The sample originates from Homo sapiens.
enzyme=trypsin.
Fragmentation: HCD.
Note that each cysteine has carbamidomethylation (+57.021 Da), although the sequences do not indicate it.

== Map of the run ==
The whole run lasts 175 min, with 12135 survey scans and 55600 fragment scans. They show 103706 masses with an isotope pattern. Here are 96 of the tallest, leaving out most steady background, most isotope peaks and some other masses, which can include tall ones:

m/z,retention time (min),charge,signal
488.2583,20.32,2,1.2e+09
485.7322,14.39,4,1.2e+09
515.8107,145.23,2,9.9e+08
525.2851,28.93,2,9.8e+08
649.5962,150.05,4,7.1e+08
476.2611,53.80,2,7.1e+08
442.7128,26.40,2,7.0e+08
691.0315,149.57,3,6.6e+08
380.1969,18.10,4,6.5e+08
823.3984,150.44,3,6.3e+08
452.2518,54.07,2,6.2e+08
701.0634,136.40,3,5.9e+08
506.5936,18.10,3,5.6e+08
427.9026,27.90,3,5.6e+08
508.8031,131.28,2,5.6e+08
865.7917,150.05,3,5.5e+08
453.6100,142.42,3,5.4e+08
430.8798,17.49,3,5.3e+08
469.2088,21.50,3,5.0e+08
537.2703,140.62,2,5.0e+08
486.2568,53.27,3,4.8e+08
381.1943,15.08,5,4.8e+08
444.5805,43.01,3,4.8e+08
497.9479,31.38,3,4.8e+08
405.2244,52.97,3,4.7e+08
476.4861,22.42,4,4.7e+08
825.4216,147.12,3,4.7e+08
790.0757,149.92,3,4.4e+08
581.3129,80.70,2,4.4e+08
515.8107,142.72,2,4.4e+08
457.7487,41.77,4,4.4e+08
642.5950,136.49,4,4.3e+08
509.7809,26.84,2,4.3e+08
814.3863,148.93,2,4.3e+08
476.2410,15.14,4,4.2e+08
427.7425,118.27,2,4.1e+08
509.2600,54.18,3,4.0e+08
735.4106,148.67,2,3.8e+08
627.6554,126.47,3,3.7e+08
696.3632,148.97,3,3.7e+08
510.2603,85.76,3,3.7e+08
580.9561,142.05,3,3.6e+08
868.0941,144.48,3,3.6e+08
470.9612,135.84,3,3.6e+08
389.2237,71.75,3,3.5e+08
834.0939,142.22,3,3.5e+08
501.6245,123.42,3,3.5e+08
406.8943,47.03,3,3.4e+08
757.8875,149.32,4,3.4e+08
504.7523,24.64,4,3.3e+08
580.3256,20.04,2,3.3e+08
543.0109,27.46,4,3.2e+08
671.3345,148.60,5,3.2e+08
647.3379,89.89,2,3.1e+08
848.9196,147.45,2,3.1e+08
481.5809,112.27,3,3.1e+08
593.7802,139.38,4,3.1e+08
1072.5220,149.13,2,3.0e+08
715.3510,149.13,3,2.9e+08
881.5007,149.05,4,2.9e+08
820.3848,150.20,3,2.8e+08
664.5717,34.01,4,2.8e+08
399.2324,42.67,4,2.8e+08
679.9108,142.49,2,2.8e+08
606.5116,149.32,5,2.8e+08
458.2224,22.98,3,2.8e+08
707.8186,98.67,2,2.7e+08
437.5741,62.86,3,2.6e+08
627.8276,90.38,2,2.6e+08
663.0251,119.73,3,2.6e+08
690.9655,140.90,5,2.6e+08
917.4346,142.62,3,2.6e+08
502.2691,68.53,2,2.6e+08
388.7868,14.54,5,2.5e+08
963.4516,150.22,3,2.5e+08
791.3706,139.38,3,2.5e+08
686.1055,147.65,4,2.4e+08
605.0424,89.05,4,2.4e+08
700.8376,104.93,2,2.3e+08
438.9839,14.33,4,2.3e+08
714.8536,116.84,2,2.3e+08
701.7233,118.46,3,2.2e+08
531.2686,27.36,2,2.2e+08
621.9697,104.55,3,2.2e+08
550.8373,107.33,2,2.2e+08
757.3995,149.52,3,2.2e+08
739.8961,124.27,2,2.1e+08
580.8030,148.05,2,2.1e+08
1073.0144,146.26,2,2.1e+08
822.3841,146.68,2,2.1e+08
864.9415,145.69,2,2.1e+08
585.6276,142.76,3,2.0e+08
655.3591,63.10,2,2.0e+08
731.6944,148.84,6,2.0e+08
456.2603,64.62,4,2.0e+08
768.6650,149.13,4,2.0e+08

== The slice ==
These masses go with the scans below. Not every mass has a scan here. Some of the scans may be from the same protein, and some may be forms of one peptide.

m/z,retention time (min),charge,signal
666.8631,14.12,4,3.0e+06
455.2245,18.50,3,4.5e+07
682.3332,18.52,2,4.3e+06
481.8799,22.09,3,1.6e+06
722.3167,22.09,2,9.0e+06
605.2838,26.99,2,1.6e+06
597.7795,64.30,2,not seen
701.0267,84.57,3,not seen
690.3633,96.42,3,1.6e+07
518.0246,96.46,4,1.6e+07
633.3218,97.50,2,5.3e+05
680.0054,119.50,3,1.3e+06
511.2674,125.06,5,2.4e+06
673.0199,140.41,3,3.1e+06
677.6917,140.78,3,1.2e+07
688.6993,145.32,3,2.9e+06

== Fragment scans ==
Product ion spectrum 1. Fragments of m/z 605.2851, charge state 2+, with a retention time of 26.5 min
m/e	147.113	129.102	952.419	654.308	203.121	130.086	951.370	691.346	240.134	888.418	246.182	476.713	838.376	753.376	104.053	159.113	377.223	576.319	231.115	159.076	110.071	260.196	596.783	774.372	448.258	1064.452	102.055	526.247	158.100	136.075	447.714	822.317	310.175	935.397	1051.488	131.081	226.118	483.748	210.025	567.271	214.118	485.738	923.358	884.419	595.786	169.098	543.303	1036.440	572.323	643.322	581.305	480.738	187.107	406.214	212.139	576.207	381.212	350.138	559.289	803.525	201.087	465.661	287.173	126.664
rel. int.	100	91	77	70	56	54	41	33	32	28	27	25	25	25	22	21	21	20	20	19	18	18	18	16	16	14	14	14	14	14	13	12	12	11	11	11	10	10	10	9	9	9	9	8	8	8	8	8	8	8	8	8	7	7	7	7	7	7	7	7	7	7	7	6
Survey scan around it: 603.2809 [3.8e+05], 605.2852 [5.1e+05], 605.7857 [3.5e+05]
Hits: {"ASVNM(+15.99)DQAMVK": "firm, 99%"}
Protein: Disks large-associated protein 1 (DLGAP1, O14490)
Annotation:
- 104.053: immonium M
- 129.102: y1-H2O
- 130.086: y1-NH3
- 131.081: a2
- 147.113: y1
- 159.076: b2
- 159.113: internal-SV-CO
- 169.098: internal-SV-H2O
- 187.107: internal-SV
- 203.121: internal-MV-CO
- 214.118: internal-VN
- 231.115: internal-MV
- 240.134: b3-H2O
- 246.182: y2
- 377.223: y3
- 448.258: y4
- 476.713: y8(2+)
- 526.247: y9(2+)
- 559.289: y5-NH3
- 576.319: y5
- 691.346: y6
- 838.376: y7
- 888.418: y8-CH4SO
- 935.397: y8-NH3
- 952.419: y8
- 1051.488: y9

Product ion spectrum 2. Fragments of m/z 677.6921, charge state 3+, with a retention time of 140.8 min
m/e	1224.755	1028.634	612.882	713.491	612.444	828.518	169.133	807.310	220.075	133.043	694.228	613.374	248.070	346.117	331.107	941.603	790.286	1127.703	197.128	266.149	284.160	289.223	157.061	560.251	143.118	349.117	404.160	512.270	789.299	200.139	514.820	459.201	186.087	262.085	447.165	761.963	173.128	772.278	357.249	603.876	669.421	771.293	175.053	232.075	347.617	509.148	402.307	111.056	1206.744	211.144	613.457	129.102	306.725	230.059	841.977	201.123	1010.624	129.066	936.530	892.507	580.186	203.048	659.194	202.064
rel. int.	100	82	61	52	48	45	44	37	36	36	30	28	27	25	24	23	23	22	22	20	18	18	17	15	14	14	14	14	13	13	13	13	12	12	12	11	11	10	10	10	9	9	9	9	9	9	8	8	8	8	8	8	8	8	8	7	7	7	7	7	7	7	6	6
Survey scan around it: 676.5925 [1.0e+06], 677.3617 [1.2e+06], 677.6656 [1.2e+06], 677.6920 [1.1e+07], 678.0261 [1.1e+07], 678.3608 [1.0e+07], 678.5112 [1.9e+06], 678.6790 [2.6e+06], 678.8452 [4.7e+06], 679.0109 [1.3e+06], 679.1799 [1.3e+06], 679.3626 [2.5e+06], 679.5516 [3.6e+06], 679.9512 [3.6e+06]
Hits: {"CSTCANLPVSLDTPLLK(+14.02)K": "fair, 70%", "CSTCANLPVSLDTPLLKK(+14.02)": "speculative, 15%"}
Protein: Disks large-associated protein 1 (DLGAP1, O14490)
Annotation for the first candidate:
- 129.102: y1-H2O
- 133.043: a1
- 169.133: internal-PV-CO
- 173.128: internal-SL-CO
- 186.087: internal-AN
- 197.128: internal-PV
- 201.123: internal-SL
- 211.144: internal-LP
- 220.075: a2
- 230.059: b2-H2O
- 232.075: internal-CA
- 248.070: b2
- 262.085: internal-TC
- 266.149: internal-PVS-H2O
- 284.160: internal-PVS
- 289.223: y2
- 306.725: y5(2+)
- 331.107: b3-H2O
- 346.117: internal-CAN
- 349.117: b3
- 357.249: y6(2+)
- 402.307: y3
- 447.165: internal-TCAN
- 459.201: internal-CANL
- 509.148: b4
- 512.270: internal-PVSLD
- 514.820: y9(2+)
- 580.186: b5
- 603.876: y11-H2O(2+)
- 612.444: y5
- 612.882: y11(2+)
- 669.421: y12(2+)
- 694.228: b6
- 713.491: y6
- 761.963: y14(2+)
- 789.299: b7-H2O
- 790.286: b7-NH3
- 807.310: b7
- 828.518: y7
- 841.977: y15(2+)
- 892.507: y16(2+)
- 941.603: y8
- 1010.624: y9-H2O
- 1028.634: y9
- 1127.703: y10
- 1206.744: y11-H2O
- 1224.755: y11

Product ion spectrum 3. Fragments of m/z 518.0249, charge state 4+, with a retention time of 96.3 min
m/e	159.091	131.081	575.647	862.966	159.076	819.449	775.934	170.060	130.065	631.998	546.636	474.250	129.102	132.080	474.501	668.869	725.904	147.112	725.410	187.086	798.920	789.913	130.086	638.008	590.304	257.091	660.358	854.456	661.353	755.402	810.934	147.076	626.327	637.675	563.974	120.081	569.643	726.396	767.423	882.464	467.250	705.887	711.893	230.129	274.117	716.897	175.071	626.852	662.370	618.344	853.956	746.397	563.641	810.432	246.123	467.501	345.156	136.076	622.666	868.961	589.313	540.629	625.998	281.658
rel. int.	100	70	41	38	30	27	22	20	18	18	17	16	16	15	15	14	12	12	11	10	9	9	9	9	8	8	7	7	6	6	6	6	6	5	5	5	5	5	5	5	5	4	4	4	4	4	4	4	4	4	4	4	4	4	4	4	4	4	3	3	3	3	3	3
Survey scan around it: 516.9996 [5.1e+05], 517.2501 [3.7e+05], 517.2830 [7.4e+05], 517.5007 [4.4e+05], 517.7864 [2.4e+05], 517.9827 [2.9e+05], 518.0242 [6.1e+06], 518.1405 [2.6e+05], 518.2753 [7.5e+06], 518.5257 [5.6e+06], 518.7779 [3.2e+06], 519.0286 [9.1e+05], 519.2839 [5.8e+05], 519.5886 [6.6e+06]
Hits: {"SAWSSTLTVSRAREVYQK": "firm, 99%"}
Protein: Disks large-associated protein 1 (DLGAP1, O14490)
Annotation:
- 129.102: y1-H2O
- 130.086: y1-NH3
- 131.081: a2
- 136.076: immonium Y
- 147.076: internal-SS-CO
- 147.112: y1
- 159.076: b2
- 159.091: immonium W
- 175.071: internal-SS
- 246.123: internal-WS-CO
- 274.117: internal-WS
- 345.156: b3
- 546.636: y14(3+)
- 575.647: y15(3+)
- 618.344: y10(2+)
- 637.675: y16(3+)
- 638.008: y16(3+)+i
- 660.358: y11-NH3(2+)
- 661.353: y17(3+)
- 668.869: y11(2+)
- 716.897: y12-NH3(2+)
- 725.410: y12(2+)
- 767.423: y13-NH3(2+)
- 775.934: y13(2+)
- 810.934: y14-NH3(2+)
- 819.449: y14(2+)
- 853.956: y15-H2O(2+)
- 854.456: y15-NH3(2+)
- 862.966: y15(2+)

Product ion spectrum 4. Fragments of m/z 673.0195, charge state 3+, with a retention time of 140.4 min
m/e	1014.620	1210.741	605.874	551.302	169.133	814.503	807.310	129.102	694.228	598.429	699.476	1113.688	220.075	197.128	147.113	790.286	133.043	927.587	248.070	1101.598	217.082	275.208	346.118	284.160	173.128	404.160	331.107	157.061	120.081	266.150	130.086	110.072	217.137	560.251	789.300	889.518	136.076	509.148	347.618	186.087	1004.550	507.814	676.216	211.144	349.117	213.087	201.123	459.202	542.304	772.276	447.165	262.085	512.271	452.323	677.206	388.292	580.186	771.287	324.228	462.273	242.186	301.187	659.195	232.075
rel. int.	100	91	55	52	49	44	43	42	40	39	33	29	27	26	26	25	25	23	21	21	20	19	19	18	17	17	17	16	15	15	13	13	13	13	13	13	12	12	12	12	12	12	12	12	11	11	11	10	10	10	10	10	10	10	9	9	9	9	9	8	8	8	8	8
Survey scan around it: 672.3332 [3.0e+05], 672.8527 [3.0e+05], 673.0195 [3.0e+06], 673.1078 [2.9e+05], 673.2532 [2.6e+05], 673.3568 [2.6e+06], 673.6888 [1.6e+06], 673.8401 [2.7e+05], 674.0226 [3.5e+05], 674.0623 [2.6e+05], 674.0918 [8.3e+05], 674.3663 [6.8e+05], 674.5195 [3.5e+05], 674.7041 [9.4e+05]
Hits: {"CSTCANLPVSLDTPLLKK": "firm, 99%"}
Protein: Disks large-associated protein 1 (DLGAP1, O14490)
Annotation:
- 129.102: y1-H2O
- 130.086: y1-NH3
- 133.043: a1
- 147.113: y1
- 169.133: internal-PV-CO
- 173.128: internal-SL-CO
- 186.087: internal-AN
- 197.128: internal-PV
- 201.123: internal-SL
- 211.144: internal-LP
- 217.082: internal-DT
- 220.075: a2
- 232.075: internal-CA
- 242.186: internal-LK
- 248.070: b2
- 262.085: internal-TC
- 266.150: internal-PVS-H2O
- 275.208: y2
- 284.160: internal-PVS
- 324.228: internal-PLL
- 331.107: b3-H2O
- 346.118: internal-CAN
- 349.117: b3
- 388.292: y3
- 447.165: internal-TCAN
- 452.323: internal-PLLK
- 459.202: internal-CANL
- 507.814: y9(2+)
- 509.148: b4
- 512.271: internal-PVSLD
- 580.186: b5
- 598.429: y5
- 605.874: y11(2+)
- 676.216: b6-H2O
- 677.206: b6-NH3
- 694.228: b6
- 699.476: y6
- 789.300: b7-H2O
- 790.286: b7-NH3
- 807.310: b7
- 814.503: y7
- 927.587: y8
- 1014.620: y9
- 1113.688: y10
- 1210.741: y11

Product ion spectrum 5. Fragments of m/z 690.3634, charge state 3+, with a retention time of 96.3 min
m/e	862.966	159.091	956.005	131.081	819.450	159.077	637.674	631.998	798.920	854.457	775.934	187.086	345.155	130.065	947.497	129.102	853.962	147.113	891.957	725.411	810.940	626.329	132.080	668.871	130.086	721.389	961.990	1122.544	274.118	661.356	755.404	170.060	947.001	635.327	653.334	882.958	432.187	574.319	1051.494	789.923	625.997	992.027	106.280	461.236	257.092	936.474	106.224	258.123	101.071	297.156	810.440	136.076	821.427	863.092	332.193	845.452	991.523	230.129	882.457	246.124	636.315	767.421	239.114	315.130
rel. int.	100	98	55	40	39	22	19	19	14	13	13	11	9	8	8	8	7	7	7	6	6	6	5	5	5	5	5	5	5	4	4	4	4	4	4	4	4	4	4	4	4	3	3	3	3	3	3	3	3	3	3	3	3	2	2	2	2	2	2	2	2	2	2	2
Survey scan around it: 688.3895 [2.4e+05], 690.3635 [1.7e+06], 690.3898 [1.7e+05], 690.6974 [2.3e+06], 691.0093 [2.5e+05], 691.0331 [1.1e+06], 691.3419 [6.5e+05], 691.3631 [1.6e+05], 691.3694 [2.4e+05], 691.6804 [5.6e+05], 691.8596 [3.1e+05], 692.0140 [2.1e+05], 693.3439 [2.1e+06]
Same neutral mass as scan 3, in a different charge state and at about the same time. The peaks in common include scan 3's y1, y11(2+), y12(2+), y13(2+), y14(2+), y15(2+), y16(3+) and y17(3+).
Hits: {"SAWSSTLTVSRAREVYQK": "good, 90%"}
Protein: Disks large-associated protein 1 (DLGAP1, O14490)
Annotation:
- 101.071: immonium Q
- 129.102: y1-H2O
- 130.086: y1-NH3
- 131.081: a2
- 136.076: immonium Y
- 147.113: y1
- 159.077: b2
- 159.091: immonium W
- 230.129: internal-AW-CO
- 246.124: internal-WS-CO
- 258.123: internal-AW
- 274.118: internal-WS
- 345.155: b3
- 432.187: b4
- 637.674: y16(3+)
- 661.356: y17(3+)
- 668.871: y11(2+)
- 725.411: y12(2+)
- 767.421: y13-NH3(2+)
- 775.934: y13(2+)
- 810.440: y14-H2O(2+)
- 810.940: y14-NH3(2+)
- 819.450: y14(2+)
- 853.962: y15-H2O(2+)
- 854.457: y15-NH3(2+)
- 862.966: y15(2+)
- 947.001: y16-H2O(2+)
- 947.497: y16-NH3(2+)
- 956.005: y16(2+)
- 961.990: b17(2+)
- 991.523: y17(2+)
- 992.027: y17(2+)+i

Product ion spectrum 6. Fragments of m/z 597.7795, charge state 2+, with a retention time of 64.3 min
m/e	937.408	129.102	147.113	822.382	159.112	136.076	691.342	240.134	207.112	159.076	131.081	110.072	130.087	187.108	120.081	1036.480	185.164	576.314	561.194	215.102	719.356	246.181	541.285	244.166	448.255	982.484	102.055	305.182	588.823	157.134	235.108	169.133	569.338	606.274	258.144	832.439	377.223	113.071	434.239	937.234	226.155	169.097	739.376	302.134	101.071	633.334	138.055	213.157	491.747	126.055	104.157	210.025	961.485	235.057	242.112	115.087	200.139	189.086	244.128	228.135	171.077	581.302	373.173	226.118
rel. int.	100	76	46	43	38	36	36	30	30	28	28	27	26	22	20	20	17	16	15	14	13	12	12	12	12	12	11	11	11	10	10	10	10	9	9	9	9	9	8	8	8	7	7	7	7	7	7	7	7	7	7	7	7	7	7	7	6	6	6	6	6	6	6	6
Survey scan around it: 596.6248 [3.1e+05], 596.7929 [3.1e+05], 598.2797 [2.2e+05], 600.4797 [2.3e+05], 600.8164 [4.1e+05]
Relative to scan 1, this peptide measures about 15.01 Da lighter. Recurring here: that scan's b2, y1, y2, y3, y4, y5 and y6. Shifted by that mass: that scan's y8 to 937.408, y9 to 1036.480.
Hits: {"ASVN(+0.98)MDQAMVK": "firm, 99%"}
Protein: Disks large-associated protein 1 (DLGAP1, O14490)
Annotation:
- 101.071: immonium Q
- 129.102: y1-H2O
- 130.087: y1-NH3
- 131.081: a2
- 147.113: y1
- 159.076: b2
- 159.112: internal-SV-CO
- 169.097: internal-SV-H2O
- 187.108: internal-SV
- 215.102: internal-VN(+0.98)
- 240.134: b3-H2O
- 246.181: y2
- 258.144: b3
- 302.134: internal-SVN(+0.98)
- 373.173: b4
- 377.223: y3
- 448.255: y4
- 576.314: y5
- 691.342: y6
- 822.382: y7
- 937.408: y8
- 1036.480: y9

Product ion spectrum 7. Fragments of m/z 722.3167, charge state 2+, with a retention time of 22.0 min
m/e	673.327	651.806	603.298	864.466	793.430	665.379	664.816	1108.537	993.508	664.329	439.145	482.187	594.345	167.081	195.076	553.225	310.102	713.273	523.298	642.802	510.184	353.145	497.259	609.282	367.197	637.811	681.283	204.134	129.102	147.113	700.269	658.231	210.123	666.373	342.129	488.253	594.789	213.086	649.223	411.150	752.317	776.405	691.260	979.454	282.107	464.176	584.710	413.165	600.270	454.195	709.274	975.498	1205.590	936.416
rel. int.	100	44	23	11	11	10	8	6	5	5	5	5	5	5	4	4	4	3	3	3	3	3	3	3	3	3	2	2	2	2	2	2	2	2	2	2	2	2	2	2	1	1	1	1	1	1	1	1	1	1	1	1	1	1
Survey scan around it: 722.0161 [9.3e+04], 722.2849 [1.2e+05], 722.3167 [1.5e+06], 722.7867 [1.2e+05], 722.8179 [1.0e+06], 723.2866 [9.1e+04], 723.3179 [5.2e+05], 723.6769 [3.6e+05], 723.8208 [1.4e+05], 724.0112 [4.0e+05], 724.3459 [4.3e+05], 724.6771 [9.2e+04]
Hits: {"AS(+79.97)PDEAQAARYGK": "firm, 98%"}
Protein: Disks large-associated protein 1 (DLGAP1, O14490)
Annotation:
- 129.102: y1-H2O
- 147.113: y1
- 204.134: y2
- 213.086: internal-PD
- 342.129: internal-PDE
- 353.145: b4-H3PO4
- 367.197: y3
- 413.165: internal-PDEA
- 482.187: b5-H3PO4
- 488.253: y9-H2O(2+)
- 497.259: y9(2+)
- 523.298: y4
- 553.225: b6-H3PO4
- 594.789: y11-NH3(2+)
- 600.270: b12-H3PO4(2+)
- 603.298: y11(2+)
- 637.811: y12-H3PO4(2+)
- 673.327: prec-H3PO4(2+)
- 681.283: b7-H3PO4
- 752.317: b8-H3PO4
- 776.405: y7-NH3
- 793.430: y7
- 864.466: y8
- 975.498: y9-H2O
- 979.454: b10-H3PO4
- 993.508: y9
- 1108.537: y10
- 1205.590: y11

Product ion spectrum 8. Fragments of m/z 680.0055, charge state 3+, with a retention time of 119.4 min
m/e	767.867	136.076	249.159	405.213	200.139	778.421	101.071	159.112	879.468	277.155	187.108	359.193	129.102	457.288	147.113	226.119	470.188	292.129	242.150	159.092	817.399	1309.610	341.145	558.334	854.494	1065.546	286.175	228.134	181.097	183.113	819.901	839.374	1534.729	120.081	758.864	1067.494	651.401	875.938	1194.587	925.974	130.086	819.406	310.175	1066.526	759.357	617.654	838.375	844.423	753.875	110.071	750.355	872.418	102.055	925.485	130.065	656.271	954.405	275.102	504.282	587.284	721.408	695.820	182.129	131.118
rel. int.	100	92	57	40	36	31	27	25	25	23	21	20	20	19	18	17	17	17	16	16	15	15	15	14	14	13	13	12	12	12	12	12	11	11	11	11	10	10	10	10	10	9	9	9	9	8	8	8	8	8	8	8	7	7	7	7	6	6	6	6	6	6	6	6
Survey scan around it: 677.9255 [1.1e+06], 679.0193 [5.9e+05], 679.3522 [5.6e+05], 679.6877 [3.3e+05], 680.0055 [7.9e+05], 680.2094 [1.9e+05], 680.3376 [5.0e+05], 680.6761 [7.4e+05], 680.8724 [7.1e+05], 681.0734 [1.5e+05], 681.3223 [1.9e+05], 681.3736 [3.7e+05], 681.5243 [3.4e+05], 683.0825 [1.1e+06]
Hits: {"YLQVPQDEWTGYTPRGK": "firm, 99%"}
Protein: Disks large-associated protein 1 (DLGAP1, O14490)
Annotation:
- 101.071: immonium Q
- 102.055: immonium E
- 129.102: y1-H2O
- 130.086: y1-NH3
- 136.076: immonium Y
- 147.113: y1
- 159.092: immonium W
- 187.108: y2-NH3
- 200.139: internal-QV-CO
- 226.119: internal-PQ
- 228.134: internal-QV
- 242.150: internal-LQ
- 249.159: a2
- 277.155: b2
- 341.145: internal-PQD
- 405.213: b3
- 457.288: y4
- 470.188: internal-PQDE
- 504.282: b4
- 558.334: y5
- 656.271: internal-PQDEW
- 758.864: y13-H2O(2+)
- 759.357: y13-NH3(2+)
- 767.867: y13(2+)
- 778.421: y7
- 817.399: y14(2+)
- 844.423: b7
- 872.418: y15-H2O(2+)
- 879.468: y8
- 1065.546: y9
- 1194.587: y10
- 1309.610: y11
- 1534.729: y13

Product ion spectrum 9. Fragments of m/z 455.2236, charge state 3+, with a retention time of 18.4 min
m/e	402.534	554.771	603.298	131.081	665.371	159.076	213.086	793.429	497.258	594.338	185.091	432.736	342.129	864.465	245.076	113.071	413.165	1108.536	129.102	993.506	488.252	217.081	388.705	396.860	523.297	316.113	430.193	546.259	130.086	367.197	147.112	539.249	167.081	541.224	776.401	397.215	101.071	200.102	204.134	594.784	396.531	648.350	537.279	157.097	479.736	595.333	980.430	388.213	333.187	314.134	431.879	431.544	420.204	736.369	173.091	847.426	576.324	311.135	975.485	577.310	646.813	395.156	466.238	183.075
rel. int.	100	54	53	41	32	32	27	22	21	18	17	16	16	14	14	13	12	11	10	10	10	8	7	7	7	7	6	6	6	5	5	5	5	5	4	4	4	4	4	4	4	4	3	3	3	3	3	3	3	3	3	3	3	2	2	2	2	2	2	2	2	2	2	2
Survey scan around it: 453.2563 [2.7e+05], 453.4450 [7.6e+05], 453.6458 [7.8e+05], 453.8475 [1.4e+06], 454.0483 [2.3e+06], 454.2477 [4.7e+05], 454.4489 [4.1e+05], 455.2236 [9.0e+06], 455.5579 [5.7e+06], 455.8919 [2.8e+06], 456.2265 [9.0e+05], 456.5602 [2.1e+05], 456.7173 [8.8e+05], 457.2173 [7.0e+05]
Against scan 7, this peptide measures about 79.97 Da lighter. Recurring here: that scan's y3, y4, y7, y8, y9, y9(2+), y10 and y11(2+).
Hits: {"ASPDEAQAARYGK": "firm, 99%"}
Protein: Disks large-associated protein 1 (DLGAP1, O14490)
Annotation:
- 101.071: immonium Q
- 129.102: y1-H2O
- 130.086: y1-NH3
- 131.081: a2
- 147.112: y1
- 157.097: internal-SP-CO
- 159.076: b2
- 167.081: internal-SP-H2O
- 185.091: internal-SP
- 200.102: internal-AQ
- 204.134: y2
- 213.086: internal-PD
- 217.081: internal-DE-CO
- 245.076: internal-DE
- 316.113: internal-DEA
- 333.187: y6(2+)
- 342.129: internal-PDE
- 367.197: y3
- 388.705: y7-NH3(2+)
- 397.215: y7(2+)
- 402.534: y11(3+)
- 413.165: internal-PDEA
- 431.544: y12(3+)
- 431.879: y12(3+)+i
- 432.736: y8(2+)
- 488.252: y9-H2O(2+)
- 497.258: y9(2+)
- 523.297: y4
- 541.224: internal-PDEAQ
- 546.259: y10-NH3(2+)
- 554.771: y10(2+)
- 577.310: y5-NH3
- 594.338: y5
- 594.784: y11-NH3(2+)
- 603.298: y11(2+)
- 646.813: y12(2+)
- 648.350: y6-NH3
- 665.371: y6
- 776.401: y7-NH3
- 793.429: y7
- 864.465: y8
- 993.506: y9
- 1108.536: y10

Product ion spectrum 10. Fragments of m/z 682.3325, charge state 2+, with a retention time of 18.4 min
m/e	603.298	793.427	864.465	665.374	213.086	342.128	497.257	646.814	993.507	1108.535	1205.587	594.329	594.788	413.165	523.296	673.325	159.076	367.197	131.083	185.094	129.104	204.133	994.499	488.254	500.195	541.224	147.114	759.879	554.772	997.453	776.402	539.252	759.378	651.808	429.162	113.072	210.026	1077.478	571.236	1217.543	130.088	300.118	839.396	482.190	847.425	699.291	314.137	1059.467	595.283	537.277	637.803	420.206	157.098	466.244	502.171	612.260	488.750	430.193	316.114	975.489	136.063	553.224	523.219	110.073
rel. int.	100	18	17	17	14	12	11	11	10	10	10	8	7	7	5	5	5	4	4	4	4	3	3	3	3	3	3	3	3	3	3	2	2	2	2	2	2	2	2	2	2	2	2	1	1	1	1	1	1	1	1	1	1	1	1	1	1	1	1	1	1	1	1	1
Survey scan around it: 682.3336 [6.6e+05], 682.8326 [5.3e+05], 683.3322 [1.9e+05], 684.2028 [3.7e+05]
Same neutral mass as scan 9, in a different charge state and at about the same time. The peaks in common include scan 9's y7, y8, y9, y9(2+), y10, y10(2+), y11(2+) and y12(2+).
Hits: {"ASPDEAQAARYGK": "firm, 99%"}
Protein: Disks large-associated protein 1 (DLGAP1, O14490)
Annotation:
- 130.088: y1-NH3
- 131.083: a2
- 147.114: y1
- 159.076: b2
- 204.133: y2
- 213.086: internal-PD
- 300.118: internal-SPD
- 316.114: internal-DEA
- 342.128: internal-PDE
- 367.197: y3
- 413.165: internal-PDEA
- 429.162: internal-SPDE
- 482.190: b5-H2O
- 488.254: y9-H2O(2+)
- 488.750: y9-NH3(2+)
- 497.257: y9(2+)
- 500.195: b5
- 523.296: y4
- 541.224: internal-PDEAQ
- 553.224: b6-H2O
- 554.772: y10(2+)
- 571.236: b6
- 594.329: y5
- 594.788: y11-NH3(2+)
- 603.298: y11(2+)
- 612.260: internal-PDEAQA
- 637.803: y12-H2O(2+)
- 646.814: y12(2+)
- 665.374: y6
- 673.325: prec-H2O(2+)
- 699.291: b7
- 776.402: y7-NH3
- 793.427: y7
- 864.465: y8
- 975.489: y9-H2O
- 993.507: y9
- 1108.535: y10
- 1205.587: y11
- 1217.543: b12

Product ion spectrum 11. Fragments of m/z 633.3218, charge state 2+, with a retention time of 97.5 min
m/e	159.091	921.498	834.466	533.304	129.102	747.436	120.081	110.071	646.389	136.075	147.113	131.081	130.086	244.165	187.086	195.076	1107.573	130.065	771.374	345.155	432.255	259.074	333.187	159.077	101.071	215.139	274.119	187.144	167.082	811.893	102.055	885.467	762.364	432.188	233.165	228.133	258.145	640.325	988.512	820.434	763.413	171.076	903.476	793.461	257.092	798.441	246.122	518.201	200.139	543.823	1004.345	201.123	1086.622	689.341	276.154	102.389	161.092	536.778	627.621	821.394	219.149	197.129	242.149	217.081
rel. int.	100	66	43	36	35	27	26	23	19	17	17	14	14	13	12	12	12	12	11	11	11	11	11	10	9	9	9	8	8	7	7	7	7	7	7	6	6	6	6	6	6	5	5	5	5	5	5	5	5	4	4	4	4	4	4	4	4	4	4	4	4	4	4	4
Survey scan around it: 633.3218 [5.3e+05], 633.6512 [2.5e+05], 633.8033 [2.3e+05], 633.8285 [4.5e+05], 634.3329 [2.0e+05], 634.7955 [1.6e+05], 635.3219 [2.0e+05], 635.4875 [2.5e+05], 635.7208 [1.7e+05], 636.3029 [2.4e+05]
Compared with scan 5, the neutral mass is about 803.44 Da lighter. Recurring here: that scan's b2, b3 and b4.
Hits: {"SAWSSTLTVSRA": "good, 90%"}
Protein: Disks large-associated protein 1 (DLGAP1, O14490)
Annotation:
- 131.081: a2
- 159.077: b2
- 159.091: immonium W
- 187.144: internal-TL-CO
- 197.129: internal-TL-H2O
- 201.123: internal-TV
- 215.139: internal-TL
- 246.122: internal-WS-CO
- 274.119: internal-WS
- 333.187: y3
- 345.155: b3
- 432.188: b4
- 432.255: y4
- 533.304: y5
- 646.389: y6
- 747.436: y7
- 834.466: y8
- 921.498: y9
- 1107.573: y10

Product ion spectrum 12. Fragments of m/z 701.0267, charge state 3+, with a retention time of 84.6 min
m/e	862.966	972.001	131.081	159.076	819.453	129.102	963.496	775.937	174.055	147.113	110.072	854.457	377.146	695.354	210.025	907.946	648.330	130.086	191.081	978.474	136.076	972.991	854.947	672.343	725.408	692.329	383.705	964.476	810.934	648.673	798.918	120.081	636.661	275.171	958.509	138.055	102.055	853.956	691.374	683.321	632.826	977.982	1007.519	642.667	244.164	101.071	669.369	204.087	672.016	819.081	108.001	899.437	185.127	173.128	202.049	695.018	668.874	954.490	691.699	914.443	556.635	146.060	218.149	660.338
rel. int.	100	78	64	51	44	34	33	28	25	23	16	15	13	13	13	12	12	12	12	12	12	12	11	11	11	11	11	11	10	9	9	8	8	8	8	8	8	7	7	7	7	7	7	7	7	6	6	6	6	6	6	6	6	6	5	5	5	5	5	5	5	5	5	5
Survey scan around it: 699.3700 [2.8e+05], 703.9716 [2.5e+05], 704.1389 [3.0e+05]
Relative to scan 3, the neutral mass is about 31.99 Da heavier. Recurring here: scan 3's b2, y1, y11(2+), y12(2+), y13(2+), y14(2+) and y15(2+). Shifted by that mass, divided by the ion's charge: scan 3's b3 to 377.146, y17(3+) to 672.016.
Hits: {"SAW(+31.99)SSTLTVSRAREVYQK": "good, 90%"}
Protein: Disks large-associated protein 1 (DLGAP1, O14490)
Annotation:
- 101.071: immonium Q
- 102.055: immonium E
- 129.102: y1-H2O
- 130.086: y1-NH3
- 131.081: a2
- 136.076: immonium Y
- 147.113: y1
- 159.076: b2
- 275.171: y2
- 377.146: b3
- 648.330: y5-H2O
- 668.874: y11(2+)
- 672.016: y17(3+)
- 695.018: prec-H2O(3+)
- 695.354: prec-NH3(3+)
- 725.408: y12(2+)
- 775.937: y13(2+)
- 810.934: y14-NH3(2+)
- 819.453: y14(2+)
- 853.956: y15-H2O(2+)
- 854.457: y15-NH3(2+)
- 862.966: y15(2+)
- 963.496: y16-NH3(2+)
- 972.001: y16(2+)
- 977.982: b17(2+)
- 1007.519: y17(2+)

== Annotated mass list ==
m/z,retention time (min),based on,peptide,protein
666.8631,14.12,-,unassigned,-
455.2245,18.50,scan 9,ASPDEAQAARYGK,DLGAP1
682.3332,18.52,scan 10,ASPDEAQAARYGK,DLGAP1
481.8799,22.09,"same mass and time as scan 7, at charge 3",AS(+79.97)PDEAQAARYGK,DLGAP1
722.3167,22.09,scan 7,AS(+79.97)PDEAQAARYGK,DLGAP1
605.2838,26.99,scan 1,ASVNM(+15.99)DQAMVK,DLGAP1
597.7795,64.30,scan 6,ASVN(+0.98)MDQAMVK,DLGAP1
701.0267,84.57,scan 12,SAW(+31.99)SSTLTVSRAREVYQK,DLGAP1
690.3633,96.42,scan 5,SAWSSTLTVSRAREVYQK,DLGAP1
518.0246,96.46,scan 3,SAWSSTLTVSRAREVYQK,DLGAP1
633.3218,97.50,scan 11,SAWSSTLTVSRA,DLGAP1
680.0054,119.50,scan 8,YLQVPQDEWTGYTPRGK,DLGAP1
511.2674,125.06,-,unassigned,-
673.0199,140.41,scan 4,CSTCANLPVSLDTPLLKK,DLGAP1
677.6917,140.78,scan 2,CSTCANLPVSLDTPLLK(+14.02)K (site uncertain),DLGAP1
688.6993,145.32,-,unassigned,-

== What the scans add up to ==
- Scans 1, 2, 3, 4, 5, 6, 7, 8, 9, 10, 11 and 12: 6 peptides of Disks large-associated protein 1 (DLGAP1, O14490). These scans cover residues 168-180, 259-305 and 317-333 of its 977 residues.